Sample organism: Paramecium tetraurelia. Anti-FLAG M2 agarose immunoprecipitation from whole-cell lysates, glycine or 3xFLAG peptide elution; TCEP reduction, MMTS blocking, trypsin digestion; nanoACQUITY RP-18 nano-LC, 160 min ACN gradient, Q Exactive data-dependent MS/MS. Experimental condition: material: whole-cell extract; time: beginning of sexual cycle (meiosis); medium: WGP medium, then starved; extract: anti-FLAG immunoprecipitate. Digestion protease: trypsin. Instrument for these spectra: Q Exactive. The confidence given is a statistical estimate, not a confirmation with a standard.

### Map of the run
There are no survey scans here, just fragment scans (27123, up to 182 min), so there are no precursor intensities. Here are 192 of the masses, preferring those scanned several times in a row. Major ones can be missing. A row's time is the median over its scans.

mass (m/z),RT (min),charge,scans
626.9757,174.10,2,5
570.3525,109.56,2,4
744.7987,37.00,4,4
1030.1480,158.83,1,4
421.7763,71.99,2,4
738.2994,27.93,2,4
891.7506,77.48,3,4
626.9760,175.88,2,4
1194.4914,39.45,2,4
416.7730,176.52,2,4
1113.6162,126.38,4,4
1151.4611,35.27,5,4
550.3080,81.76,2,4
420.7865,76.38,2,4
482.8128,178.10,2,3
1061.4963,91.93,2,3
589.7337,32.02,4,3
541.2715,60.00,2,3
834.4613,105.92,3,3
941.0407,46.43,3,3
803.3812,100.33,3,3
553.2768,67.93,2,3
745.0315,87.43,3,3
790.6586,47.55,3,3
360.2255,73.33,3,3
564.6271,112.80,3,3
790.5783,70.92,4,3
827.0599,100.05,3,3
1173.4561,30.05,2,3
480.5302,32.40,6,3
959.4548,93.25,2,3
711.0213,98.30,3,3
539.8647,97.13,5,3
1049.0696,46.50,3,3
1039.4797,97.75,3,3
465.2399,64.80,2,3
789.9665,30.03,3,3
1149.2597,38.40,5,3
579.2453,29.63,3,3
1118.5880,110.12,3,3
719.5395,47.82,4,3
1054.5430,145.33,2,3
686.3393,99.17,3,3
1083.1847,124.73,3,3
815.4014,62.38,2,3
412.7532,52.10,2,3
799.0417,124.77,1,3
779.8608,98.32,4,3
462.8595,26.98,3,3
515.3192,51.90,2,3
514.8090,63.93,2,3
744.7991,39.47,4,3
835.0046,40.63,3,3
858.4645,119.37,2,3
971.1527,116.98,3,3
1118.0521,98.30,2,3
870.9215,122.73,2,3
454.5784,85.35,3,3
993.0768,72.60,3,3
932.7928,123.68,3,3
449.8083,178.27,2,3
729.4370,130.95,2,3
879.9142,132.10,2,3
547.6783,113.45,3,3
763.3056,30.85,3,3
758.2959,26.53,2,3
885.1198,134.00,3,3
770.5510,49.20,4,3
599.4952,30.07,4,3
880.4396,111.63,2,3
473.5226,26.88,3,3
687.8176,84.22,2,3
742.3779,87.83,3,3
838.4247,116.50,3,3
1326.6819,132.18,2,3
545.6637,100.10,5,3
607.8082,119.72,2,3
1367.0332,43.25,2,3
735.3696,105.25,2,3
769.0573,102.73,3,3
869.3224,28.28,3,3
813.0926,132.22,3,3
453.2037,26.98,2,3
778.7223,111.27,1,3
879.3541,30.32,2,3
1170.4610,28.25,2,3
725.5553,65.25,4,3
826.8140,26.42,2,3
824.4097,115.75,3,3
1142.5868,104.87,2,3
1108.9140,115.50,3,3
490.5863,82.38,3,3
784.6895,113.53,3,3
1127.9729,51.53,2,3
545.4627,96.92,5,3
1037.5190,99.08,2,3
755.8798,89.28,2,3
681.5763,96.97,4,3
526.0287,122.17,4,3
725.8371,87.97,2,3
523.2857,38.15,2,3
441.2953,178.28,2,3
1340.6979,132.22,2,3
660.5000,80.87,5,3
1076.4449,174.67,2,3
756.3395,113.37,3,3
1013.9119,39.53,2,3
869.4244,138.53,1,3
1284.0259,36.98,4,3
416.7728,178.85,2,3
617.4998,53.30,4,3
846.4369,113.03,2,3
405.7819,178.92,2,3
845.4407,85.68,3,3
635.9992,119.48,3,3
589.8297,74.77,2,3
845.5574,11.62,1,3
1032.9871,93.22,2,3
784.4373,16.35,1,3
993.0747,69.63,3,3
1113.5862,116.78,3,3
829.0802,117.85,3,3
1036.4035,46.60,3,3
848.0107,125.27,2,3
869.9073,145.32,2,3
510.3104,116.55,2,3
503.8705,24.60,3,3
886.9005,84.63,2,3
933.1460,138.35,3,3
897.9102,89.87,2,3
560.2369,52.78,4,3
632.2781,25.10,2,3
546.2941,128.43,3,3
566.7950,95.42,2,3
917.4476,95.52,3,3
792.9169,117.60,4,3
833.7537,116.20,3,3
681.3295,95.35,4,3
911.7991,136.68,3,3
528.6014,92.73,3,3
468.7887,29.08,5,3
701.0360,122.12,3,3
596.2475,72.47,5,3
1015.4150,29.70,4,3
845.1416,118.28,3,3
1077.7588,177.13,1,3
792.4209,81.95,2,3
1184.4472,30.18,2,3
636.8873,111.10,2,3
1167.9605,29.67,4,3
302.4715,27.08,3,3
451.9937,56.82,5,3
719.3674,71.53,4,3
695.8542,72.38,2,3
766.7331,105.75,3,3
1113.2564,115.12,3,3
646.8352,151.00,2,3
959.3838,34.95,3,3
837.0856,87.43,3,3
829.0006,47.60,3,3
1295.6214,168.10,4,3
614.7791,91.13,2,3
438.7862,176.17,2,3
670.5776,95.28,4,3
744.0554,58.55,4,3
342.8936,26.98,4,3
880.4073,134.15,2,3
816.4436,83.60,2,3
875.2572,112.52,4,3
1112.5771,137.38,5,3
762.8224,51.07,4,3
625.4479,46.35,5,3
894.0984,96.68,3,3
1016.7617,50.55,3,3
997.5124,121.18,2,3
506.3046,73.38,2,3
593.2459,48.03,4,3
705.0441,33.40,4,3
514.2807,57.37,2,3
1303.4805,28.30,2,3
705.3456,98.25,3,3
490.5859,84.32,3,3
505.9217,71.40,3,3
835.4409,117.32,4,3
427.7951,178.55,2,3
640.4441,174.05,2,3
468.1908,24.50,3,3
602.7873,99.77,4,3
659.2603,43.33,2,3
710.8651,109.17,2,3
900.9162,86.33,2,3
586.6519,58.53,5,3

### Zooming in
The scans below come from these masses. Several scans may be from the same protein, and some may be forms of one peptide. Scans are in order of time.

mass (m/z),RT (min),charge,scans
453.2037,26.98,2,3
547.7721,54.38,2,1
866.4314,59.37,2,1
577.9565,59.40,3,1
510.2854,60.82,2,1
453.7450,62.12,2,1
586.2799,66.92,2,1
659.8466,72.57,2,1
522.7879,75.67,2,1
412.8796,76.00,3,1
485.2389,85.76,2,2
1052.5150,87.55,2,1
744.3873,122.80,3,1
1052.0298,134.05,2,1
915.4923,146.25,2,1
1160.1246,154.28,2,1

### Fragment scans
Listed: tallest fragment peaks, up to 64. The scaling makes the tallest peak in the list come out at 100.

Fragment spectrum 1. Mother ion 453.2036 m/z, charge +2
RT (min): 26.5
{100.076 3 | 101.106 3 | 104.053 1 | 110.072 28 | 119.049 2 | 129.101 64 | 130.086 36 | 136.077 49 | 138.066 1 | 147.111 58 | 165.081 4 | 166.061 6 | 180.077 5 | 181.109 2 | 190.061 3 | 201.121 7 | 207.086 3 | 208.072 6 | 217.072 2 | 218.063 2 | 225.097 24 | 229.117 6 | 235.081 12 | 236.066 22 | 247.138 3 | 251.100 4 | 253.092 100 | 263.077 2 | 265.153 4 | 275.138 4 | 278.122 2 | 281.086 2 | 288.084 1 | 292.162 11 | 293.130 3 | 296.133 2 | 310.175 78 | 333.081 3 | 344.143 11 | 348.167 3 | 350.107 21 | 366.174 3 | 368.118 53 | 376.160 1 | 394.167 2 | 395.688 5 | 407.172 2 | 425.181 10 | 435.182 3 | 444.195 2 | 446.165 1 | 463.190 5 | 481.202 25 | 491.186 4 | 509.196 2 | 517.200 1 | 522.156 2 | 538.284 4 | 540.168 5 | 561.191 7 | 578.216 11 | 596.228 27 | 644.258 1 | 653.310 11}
Ion assignments: none
Peptide candidates: no peptide assigned

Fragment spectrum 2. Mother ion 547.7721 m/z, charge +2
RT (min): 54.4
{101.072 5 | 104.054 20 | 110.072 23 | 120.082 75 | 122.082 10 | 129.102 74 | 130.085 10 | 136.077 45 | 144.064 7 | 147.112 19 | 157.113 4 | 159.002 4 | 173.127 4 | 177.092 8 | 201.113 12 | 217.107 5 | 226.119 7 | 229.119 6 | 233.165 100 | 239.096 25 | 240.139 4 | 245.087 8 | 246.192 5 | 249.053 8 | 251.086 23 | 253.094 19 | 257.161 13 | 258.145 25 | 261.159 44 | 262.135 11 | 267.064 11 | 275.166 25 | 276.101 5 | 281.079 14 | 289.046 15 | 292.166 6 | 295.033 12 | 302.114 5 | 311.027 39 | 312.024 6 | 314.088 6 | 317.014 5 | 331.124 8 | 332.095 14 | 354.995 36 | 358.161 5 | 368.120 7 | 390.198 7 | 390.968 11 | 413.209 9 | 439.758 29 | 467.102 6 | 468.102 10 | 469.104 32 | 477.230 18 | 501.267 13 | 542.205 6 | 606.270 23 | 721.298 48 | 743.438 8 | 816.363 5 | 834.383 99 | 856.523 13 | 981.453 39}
Ion assignments: y1 = 147.11 | y2 = 275.17 | y3 = 390.20 | y4 = 477.23 | y5 = 606.27 | y6 = 721.30 | y7 = 834.38 | y8 = 981.45 | b2 = 261.16 | y1-H2O = 129.10 | y1-NH3 = 130.09 | y2-H2O = 257.16 | y2-NH3 = 258.15 | y7-H2O = 816.36 | a2 = 233.17 | internal LD = 229.12 | internal SDQ = 331.12 | internal LDE = 358.16 | immonium Q = 101.07 | immonium F = 120.08
Peptide candidates:
- IFLDESDQK 0.99
Protein: a variant or close relative of 40S ribosomal protein S7 (GSPATT00012966001, A0D364)

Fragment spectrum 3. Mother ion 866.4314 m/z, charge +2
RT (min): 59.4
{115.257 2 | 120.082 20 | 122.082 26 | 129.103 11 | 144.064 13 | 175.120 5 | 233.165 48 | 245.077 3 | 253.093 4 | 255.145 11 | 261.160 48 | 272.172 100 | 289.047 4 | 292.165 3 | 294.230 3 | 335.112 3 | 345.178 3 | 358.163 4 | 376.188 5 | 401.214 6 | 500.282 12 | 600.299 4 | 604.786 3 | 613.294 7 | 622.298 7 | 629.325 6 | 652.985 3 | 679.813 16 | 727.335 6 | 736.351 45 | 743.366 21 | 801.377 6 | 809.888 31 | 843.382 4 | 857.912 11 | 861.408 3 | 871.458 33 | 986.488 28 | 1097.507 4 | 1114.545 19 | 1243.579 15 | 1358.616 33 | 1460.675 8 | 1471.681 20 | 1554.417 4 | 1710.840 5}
Ion assignments: y1 = 175.12 | y2 = 272.17 | y3 = 401.21 | y4 = 500.28 | y5 = 629.33 | y6 = 743.37 | y7 = 871.46 | y8 = 986.49 | y9 = 1114.55 | y10 = 1243.58 | y10²⁺ = 622.30 | y11 = 1358.62 | y11²⁺ = 679.81 | y12 = 1471.68 | y12²⁺ = 736.35 | y13²⁺ = 809.89 | b2 = 261.16 | b7 = 861.41 | b12 = 1460.68 | y2-NH3 = 255.15 | y9-NH3 = 1097.51 | y10-H2O²⁺ = 613.29 | y13-NH3²⁺ = 801.38 | b5-H2O = 600.30 | b7-H2O = 843.38 | a2 = 233.17 | parent-NH3²⁺ = 857.91 | internal DE = 245.08 | internal LDE = 358.16 | internal FLD = 376.19 | immonium F = 120.08
Peptide candidates:
- IFLDEQDKNEVEPR 0.99
Protein: 40S ribosomal protein S7 (GSPATT00012966001, A0D364)

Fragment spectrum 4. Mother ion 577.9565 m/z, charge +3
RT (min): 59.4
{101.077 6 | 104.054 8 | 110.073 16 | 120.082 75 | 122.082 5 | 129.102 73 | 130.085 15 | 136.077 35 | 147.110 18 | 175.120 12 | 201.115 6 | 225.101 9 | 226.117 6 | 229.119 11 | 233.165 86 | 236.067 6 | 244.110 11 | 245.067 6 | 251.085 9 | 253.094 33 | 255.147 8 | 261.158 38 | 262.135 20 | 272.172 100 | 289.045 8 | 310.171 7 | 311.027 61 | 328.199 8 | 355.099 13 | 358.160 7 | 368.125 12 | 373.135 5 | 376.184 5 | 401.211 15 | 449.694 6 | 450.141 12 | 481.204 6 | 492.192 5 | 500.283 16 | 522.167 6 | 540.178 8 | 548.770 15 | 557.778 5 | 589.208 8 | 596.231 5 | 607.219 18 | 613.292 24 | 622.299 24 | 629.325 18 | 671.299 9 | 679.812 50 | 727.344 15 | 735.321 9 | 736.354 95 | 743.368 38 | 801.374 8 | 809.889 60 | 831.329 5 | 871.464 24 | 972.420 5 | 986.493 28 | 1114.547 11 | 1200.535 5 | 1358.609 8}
The same neutral mass as scan 3, at another charge and at about the same time. Recurring here: that scan's y7, y8, y9, y10²⁺, y11, y11²⁺, y12²⁺ and y13²⁺.
Ion assignments: y1 = 175.12 | y2 = 272.17 | y3 = 401.21 | y4 = 500.28 | y5 = 629.33 | y6 = 743.37 | y7 = 871.46 | y8 = 986.49 | y9 = 1114.55 | y9²⁺ = 557.78 | y10²⁺ = 622.30 | y11 = 1358.61 | y11²⁺ = 679.81 | y12²⁺ = 736.35 | y13²⁺ = 809.89 | b2 = 261.16 | y2-NH3 = 255.15 | y9-H2O²⁺ = 548.77 | y10-H2O²⁺ = 613.29 | y11-NH3²⁺ = 671.30 | y12-H2O²⁺ = 727.34 | y13-NH3²⁺ = 801.37 | a2 = 233.17 | internal LD = 229.12 | internal LDE = 358.16 | internal DEQ = 373.14 | internal FLD = 376.18 | immonium F = 120.08
Peptide candidates:
- IFLDEQDKNEVEPR 0.99
Protein: 40S ribosomal protein S7 (GSPATT00012966001, A0D364)

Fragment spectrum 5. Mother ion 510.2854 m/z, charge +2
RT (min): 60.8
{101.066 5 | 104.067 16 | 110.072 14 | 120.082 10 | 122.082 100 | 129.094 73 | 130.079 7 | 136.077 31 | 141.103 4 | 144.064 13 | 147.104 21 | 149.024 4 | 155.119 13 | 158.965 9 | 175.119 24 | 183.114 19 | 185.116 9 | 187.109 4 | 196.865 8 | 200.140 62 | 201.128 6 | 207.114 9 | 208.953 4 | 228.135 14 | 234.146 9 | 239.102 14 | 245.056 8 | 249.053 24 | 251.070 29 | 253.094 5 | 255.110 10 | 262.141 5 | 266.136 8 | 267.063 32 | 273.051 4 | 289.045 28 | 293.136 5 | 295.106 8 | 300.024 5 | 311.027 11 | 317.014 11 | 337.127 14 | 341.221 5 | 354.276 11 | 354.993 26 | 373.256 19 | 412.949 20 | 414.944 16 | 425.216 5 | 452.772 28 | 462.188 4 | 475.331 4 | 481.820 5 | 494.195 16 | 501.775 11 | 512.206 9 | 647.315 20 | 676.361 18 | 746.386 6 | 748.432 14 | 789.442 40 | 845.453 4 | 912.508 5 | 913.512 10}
Ion assignments: y1 = 175.12 | y3 = 373.26 | y6 = 748.43 | y7²⁺ = 452.77 | b5 = 647.32 | b6 = 746.39 | b7 = 845.45 | b2-NH3 = 255.11 | parent-NH3²⁺ = 501.78 | immonium F = 120.08
Peptide candidates:
- DRFIDVVR 0.90
Protein: asparagine synthase (glutamine-hydrolyzing) (GSPATT00000284001, Q6BFY9)

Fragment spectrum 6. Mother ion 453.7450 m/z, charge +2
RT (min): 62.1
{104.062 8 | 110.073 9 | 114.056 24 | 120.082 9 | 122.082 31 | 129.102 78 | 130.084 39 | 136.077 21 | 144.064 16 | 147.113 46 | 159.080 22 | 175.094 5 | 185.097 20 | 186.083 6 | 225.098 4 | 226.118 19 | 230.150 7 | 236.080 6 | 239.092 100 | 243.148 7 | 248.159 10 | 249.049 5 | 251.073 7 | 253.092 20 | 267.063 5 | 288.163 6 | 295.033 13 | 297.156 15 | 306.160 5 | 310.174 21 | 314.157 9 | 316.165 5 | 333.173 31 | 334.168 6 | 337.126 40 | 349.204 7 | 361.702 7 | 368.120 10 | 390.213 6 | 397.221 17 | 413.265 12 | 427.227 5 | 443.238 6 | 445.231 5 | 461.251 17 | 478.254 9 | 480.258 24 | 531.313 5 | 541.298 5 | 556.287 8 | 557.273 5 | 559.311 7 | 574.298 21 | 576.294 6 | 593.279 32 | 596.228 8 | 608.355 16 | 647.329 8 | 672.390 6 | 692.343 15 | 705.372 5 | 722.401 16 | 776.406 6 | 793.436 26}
Ion assignments: y1 = 147.11 | y3 = 480.26 | y4 = 608.36 | y5 = 722.40 | y5²⁺ = 361.70 | y6 = 793.44 | y6²⁺ = 397.22 | b1 = 114.06 | b4 = 427.23 | b5 = 574.30 | y1-H2O = 129.10 | y2-NH3 = 316.17 | y5-NH3 = 705.37 | y6-NH3 = 776.41 | b5-H2O = 556.29 | b5-NH3 = 557.27 | parent-NH3²⁺ = 445.23 | internal NKF = 390.21 | internal ANKF = 461.25 | internal NKFW = 576.29 | immonium F = 120.08
Peptide candidates:
- (ac)-AANKFWK 0.99
Protein: 40S ribosomal protein S7 (GSPATT00012966001, A0D364)

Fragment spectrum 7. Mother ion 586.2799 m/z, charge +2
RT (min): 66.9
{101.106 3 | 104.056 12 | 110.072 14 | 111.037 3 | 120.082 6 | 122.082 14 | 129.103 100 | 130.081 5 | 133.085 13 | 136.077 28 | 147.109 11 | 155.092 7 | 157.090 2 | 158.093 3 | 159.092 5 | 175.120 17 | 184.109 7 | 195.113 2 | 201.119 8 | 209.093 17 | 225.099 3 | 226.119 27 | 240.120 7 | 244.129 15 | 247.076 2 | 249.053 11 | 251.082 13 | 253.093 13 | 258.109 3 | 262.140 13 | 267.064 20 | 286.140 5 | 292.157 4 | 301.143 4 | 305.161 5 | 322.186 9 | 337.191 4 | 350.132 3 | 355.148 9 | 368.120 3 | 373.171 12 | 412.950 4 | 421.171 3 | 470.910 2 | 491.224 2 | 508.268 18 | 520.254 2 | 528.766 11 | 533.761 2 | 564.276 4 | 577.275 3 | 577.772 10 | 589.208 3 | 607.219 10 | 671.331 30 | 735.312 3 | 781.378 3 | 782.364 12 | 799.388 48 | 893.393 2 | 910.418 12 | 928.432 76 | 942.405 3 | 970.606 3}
Ion assignments: y1 = 175.12 | y2 = 322.19 | y3 = 508.27 | y4 = 671.33 | y5 = 799.39 | y6 = 928.43 | y7²⁺ = 528.77 | b2 = 244.13 | b3 = 373.17 | y1-NH3 = 158.09 | y2-NH3 = 305.16 | y5-NH3 = 782.36 | y6-H2O = 910.42 | y7-NH3²⁺ = 520.25 | b2-H2O = 226.12 | parent-H2O²⁺ = 577.28 | parent-NH3²⁺ = 577.77 | internal EQ = 258.11 | internal EQY = 421.17 | immonium K = 101.11 | immonium F = 120.08 | immonium Y = 136.08 | immonium W = 159.09
Peptide candidates:
- DKEQYWFR 0.99
Protein: asparagine synthase (glutamine-hydrolyzing) (GSPATT00000284001, Q6BFY9)

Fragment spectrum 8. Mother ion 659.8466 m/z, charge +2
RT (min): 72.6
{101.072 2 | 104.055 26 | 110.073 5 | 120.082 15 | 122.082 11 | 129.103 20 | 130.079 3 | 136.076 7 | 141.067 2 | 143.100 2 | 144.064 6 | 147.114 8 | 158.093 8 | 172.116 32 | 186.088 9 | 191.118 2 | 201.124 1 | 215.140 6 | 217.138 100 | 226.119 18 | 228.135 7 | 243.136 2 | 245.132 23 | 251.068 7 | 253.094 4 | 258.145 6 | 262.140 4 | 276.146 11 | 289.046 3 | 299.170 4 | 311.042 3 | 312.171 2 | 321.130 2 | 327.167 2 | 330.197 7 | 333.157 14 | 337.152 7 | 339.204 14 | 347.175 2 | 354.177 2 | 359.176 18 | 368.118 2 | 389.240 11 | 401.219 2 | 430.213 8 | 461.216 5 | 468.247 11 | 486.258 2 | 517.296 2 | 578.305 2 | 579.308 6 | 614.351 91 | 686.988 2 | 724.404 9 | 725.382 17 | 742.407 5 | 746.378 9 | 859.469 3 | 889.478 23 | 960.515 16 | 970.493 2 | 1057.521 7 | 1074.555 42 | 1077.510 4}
Ion assignments: y1 = 147.11 | y3 = 389.24 | y4 = 517.30 | y5 = 614.35 | y6 = 742.41 | y7 = 889.48 | y8 = 960.52 | y9 = 1074.56 | b2 = 245.13 | b3 = 359.18 | b4 = 430.21 | y1-H2O = 129.10 | y2-H2O = 258.15 | y5-NH3²⁺ = 299.17 | y6-H2O = 724.40 | y6-NH3 = 725.38 | y9-NH3 = 1057.52 | a2 = 217.14 | internal NA-CO = 158.09 | internal NA = 186.09 | internal IE-CO = 215.14 | internal QP = 226.12 | internal IN = 228.14 | internal IE = 243.14 | internal NAF = 333.16 | internal PQI = 339.20 | internal QPQ = 354.18 | internal NAFQ = 461.22 | internal PQIE = 468.25 | immonium Q = 101.07 | immonium M = 104.06 | immonium F = 120.08
Peptide candidates:
- MINAFQPQIEK 0.99
Protein: asparagine synthase (glutamine-hydrolyzing) (GSPATT00000284001, Q6BFY9)

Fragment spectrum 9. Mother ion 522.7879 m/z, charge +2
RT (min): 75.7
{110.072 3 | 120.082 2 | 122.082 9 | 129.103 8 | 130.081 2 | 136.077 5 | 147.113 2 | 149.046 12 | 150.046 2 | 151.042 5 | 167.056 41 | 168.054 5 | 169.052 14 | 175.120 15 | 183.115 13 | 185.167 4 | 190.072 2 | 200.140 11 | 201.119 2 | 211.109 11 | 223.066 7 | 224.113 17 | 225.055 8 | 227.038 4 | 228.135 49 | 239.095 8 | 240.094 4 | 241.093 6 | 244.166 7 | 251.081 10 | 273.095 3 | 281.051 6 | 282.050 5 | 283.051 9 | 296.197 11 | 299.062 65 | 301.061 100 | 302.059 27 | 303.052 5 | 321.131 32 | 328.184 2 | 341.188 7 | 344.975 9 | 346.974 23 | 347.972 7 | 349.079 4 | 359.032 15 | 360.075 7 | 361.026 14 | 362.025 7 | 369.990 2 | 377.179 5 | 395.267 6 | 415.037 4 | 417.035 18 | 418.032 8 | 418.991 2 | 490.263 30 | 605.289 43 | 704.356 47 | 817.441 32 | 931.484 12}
Ion assignments: y1 = 175.12 | y3 = 377.18 | y4 = 490.26 | y5 = 605.29 | y6 = 704.36 | y7 = 817.44 | y8 = 931.48 | b2 = 228.14 | b2-NH3 = 211.11 | a2 = 200.14 | internal IVD = 328.18
Peptide candidates:
- LNIVDLSDR 0.99
Protein: asparagine synthase (glutamine-hydrolyzing) (GSPATT00000284001, Q6BFY9)

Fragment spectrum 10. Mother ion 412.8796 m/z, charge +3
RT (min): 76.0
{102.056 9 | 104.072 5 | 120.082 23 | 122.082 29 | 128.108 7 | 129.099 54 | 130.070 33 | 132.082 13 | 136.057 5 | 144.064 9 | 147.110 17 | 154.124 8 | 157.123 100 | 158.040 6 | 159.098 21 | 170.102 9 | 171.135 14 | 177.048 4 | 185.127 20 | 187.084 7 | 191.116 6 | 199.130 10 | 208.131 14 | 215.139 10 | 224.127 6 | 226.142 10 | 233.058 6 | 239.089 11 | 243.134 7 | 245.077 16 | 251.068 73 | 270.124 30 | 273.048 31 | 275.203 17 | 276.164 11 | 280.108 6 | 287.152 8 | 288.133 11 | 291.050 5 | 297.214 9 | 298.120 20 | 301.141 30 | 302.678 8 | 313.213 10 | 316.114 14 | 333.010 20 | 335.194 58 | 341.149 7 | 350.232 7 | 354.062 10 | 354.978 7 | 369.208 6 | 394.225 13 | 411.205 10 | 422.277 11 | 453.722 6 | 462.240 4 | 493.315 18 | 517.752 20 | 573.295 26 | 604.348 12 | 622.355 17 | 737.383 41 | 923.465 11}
Ion assignments: y1 = 147.11 | y3 = 422.28 | y4 = 493.32 | y5 = 622.36 | y6 = 737.38 | y7 = 923.47 | y7²⁺ = 462.24 | b2 = 185.13 | y5-H2O = 604.35 | y5-H2O²⁺ = 302.68 | y7-NH3²⁺ = 453.72 | y8-H2O²⁺ = 517.75 | internal DEA = 316.11 | immonium E = 102.06 | immonium F = 120.08
Peptide candidates:
- ALEWDEAFKK 0.99
Protein: asparagine synthase (glutamine-hydrolyzing) (GSPATT00000284001, Q6BFY9)

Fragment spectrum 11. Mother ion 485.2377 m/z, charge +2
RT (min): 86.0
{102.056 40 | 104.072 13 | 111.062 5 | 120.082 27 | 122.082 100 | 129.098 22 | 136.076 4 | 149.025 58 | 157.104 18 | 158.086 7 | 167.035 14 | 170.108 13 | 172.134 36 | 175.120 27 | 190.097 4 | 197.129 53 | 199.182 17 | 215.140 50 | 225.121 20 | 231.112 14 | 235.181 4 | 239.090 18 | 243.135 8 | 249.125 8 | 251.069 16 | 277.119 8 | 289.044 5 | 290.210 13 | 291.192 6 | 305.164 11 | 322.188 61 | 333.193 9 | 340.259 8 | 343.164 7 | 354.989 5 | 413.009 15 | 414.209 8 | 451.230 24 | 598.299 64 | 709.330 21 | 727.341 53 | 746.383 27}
Ion assignments: y1 = 175.12 | y2 = 322.19 | y3 = 451.23 | y4 = 598.30 | y5 = 727.34 | b2 = 243.14 | y2-NH3 = 305.16 | y5-H2O = 709.33 | b2-H2O = 225.12 | a1 = 102.06 | a2 = 215.14 | internal EF-CO = 249.13 | internal EF = 277.12 | immonium F = 120.08
Peptide candidates:
- ELEFEFR 0.99
Protein: 40S ribosomal protein S7 (GSPATT00012966001, A0D364)

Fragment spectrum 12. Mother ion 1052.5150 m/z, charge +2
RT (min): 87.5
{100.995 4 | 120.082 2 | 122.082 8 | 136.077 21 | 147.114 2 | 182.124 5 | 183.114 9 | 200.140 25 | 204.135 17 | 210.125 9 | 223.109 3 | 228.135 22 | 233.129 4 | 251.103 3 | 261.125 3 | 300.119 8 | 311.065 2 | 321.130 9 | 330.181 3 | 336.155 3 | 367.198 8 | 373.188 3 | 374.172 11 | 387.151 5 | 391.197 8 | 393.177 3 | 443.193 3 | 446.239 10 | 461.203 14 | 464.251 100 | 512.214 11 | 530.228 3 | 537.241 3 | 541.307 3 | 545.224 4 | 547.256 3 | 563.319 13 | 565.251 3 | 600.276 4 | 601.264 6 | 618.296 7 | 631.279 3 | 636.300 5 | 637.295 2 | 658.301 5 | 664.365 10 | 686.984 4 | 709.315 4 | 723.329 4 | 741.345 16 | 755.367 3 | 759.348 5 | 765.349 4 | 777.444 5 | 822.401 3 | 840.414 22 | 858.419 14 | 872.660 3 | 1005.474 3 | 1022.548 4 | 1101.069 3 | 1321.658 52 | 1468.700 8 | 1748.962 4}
Ion assignments: y1 = 147.11 | y2 = 204.14 | y3 = 367.20 | y4 = 464.25 | y5 = 563.32 | y6 = 664.37 | y7 = 777.44 | y10 = 1022.55 | y13 = 1321.66 | b2 = 228.14 | b3 = 391.20 | b5 = 565.25 | b6 = 636.30 | y4-H2O = 446.24 | b2-H2O = 210.13 | b3-H2O = 373.19 | b3-NH3 = 374.17 | b4-NH3 = 461.20 | b5-H2O = 547.26 | b6-H2O = 618.30 | b7-H2O = 765.35 | a2 = 200.14 | internal YS-CO = 223.11 | internal PY-CO = 233.13 | internal YS = 251.10 | internal PY = 261.13 | internal PSD = 300.12 | internal PSDS = 387.15 | internal SSAF = 393.18 | internal PSDSSA = 545.22 | immonium F = 120.08 | immonium Y = 136.08
Peptide candidates:
- QVYSSAFPSDSSALTVPYGK 0.99
Protein: asparagine synthase (glutamine-hydrolyzing) (GSPATT00000284001, Q6BFY9)

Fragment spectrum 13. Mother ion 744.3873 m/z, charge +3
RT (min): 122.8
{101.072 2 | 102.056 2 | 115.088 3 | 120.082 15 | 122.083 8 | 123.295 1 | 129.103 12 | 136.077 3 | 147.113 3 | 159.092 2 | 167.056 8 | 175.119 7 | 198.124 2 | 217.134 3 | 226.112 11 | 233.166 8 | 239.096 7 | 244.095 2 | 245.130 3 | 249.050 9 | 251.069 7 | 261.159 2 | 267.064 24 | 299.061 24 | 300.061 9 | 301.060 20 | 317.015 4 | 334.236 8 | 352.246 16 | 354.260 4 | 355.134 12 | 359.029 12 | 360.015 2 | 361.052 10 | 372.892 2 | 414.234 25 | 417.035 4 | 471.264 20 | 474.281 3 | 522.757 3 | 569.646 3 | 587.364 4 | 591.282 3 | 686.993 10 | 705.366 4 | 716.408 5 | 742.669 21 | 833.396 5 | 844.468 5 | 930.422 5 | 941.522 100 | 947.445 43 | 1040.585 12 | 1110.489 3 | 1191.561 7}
Ion assignments: y1 = 175.12 | y3 = 474.28 | y4 = 587.36 | y5 = 716.41 | y6 = 844.47 | y7 = 941.52 | y7²⁺ = 471.26 | y8 = 1040.59 | b5 = 591.28 | b7 = 833.40 | b8 = 947.45 | b9²⁺ = 522.76 | b10 = 1191.56 | b8-NH3 = 930.42 | internal PF-CO = 217.13 | internal EN = 244.10 | internal PF = 245.13 | immonium Q = 101.07 | immonium E = 102.06 | immonium F = 120.08 | immonium W = 159.09
Peptide candidates:
- KAFEDLENPFVPQEILWR 0.99
Protein: asparagine synthase (glutamine-hydrolyzing) (GSPATT00000284001, Q6BFY9)

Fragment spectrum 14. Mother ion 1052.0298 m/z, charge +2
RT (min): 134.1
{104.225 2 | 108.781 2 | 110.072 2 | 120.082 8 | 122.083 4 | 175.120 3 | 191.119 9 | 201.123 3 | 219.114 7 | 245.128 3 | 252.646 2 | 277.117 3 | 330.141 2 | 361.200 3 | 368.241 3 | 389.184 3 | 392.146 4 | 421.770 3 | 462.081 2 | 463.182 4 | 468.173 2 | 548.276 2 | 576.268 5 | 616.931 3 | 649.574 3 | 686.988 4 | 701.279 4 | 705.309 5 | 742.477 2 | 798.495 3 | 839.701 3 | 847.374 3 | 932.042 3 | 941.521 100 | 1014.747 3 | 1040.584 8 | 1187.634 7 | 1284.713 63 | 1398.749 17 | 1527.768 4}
Against scan 13, this peptide measures about 128.10 Da lighter. The peaks in common include that scan's y1, y7 and y8. Shifted by that mass: that scan's b5 to 463.18 (b4 here), b7 to 705.31 (b6 here).
Ion assignments: y1 = 175.12 | y2 = 361.20 | y7 = 941.52 | y8 = 1040.58 | y9 = 1187.63 | y10 = 1284.71 | y11 = 1398.75 | y12 = 1527.77 | b2 = 219.11 | b4 = 463.18 | b5 = 576.27 | b6 = 705.31 | b3-H2O = 330.14 | a2 = 191.12 | internal PF = 245.13 | internal FE = 277.12 | internal FED = 392.15 | immonium F = 120.08
Peptide candidates:
- AFEDLENPFVPQEILWR 0.99
Protein: asparagine synthase (glutamine-hydrolyzing) (GSPATT00000284001, Q6BFY9)

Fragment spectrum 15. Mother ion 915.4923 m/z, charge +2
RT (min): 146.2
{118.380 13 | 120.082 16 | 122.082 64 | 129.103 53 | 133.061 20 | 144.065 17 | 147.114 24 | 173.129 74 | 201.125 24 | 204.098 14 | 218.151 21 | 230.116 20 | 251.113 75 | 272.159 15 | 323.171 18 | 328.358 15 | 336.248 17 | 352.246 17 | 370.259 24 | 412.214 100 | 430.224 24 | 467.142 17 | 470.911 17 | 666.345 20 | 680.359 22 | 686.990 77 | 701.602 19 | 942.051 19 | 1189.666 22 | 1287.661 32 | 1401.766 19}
Ion assignments: none
Peptide candidates: unknown

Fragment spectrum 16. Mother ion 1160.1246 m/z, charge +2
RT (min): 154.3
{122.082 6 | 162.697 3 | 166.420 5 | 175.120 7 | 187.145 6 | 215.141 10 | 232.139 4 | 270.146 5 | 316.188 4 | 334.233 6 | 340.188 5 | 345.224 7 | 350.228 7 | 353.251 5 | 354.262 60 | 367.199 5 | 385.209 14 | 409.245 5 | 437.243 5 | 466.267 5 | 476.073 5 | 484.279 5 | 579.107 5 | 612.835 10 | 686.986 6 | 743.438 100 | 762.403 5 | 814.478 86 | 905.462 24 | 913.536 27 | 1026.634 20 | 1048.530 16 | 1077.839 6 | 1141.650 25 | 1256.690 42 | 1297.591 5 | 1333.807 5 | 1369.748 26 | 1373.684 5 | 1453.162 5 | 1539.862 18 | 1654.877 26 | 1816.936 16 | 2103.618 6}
Ion assignments: y1 = 175.12 | y2 = 232.14 | y3 = 345.22 | y7 = 743.44 | y8 = 814.48 | y9 = 913.54 | y10 = 1026.63 | y11 = 1141.65 | y12 = 1256.69 | y13 = 1369.75 | y15 = 1539.86 | y16 = 1654.88 | b2 = 215.14 | b3 = 316.19 | b4-H2O = 385.21 | b5-H2O = 484.28 | a2 = 187.15
Peptide candidates:
- TLTSVYDGLLDDLVAPSTILGR 0.99
Protein: 40S ribosomal protein S7 (GSPATT00012966001, A0D364)

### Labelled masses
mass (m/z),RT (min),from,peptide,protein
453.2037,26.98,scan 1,not assigned,-
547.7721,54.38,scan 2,IFLDESDQK,a variant or close relative of 40S ribosomal protein S7 (A0D364)
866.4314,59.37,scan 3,IFLDEQDKNEVEPR,40S ribosomal protein S7 (A0D364)
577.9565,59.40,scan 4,IFLDEQDKNEVEPR,40S ribosomal protein S7 (A0D364)
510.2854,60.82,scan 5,DRFIDVVR,asparagine synthase (glutamine-hydrolyzing) (Q6BFY9)
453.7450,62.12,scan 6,(ac)-AANKFWK,40S ribosomal protein S7 (A0D364)
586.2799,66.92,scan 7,DKEQYWFR,asparagine synthase (glutamine-hydrolyzing) (Q6BFY9)
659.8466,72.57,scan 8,MINAFQPQIEK,asparagine synthase (glutamine-hydrolyzing) (Q6BFY9)
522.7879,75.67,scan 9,LNIVDLSDR,asparagine synthase (glutamine-hydrolyzing) (Q6BFY9)
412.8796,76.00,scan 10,ALEWDEAFKK,asparagine synthase (glutamine-hydrolyzing) (Q6BFY9)
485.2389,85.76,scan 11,ELEFEFR,40S ribosomal protein S7 (A0D364)
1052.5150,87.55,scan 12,QVYSSAFPSDSSALTVPYGK,asparagine synthase (glutamine-hydrolyzing) (Q6BFY9)
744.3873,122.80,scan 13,KAFEDLENPFVPQEILWR,asparagine synthase (glutamine-hydrolyzing) (Q6BFY9)
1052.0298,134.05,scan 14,AFEDLENPFVPQEILWR,asparagine synthase (glutamine-hydrolyzing) (Q6BFY9)
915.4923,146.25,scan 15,not assigned,-
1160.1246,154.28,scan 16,TLTSVYDGLLDDLVAPSTILGR,40S ribosomal protein S7 (A0D364)

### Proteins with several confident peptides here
- Scans 2, 3, 4, 6, 11 and 16: 5 peptides of 40S ribosomal protein S7 (GSPATT00012966001, A0D364) or of its close relatives.
- Scans 5, 7, 8, 9, 10, 12, 13 and 14: 8 peptides of asparagine synthase (glutamine-hydrolyzing) (GSPATT00000284001, Q6BFY9). These scans cover residues 56-64, 221-228, 427-437, 442-459, 503-530 and 539-548 of its 588 residues.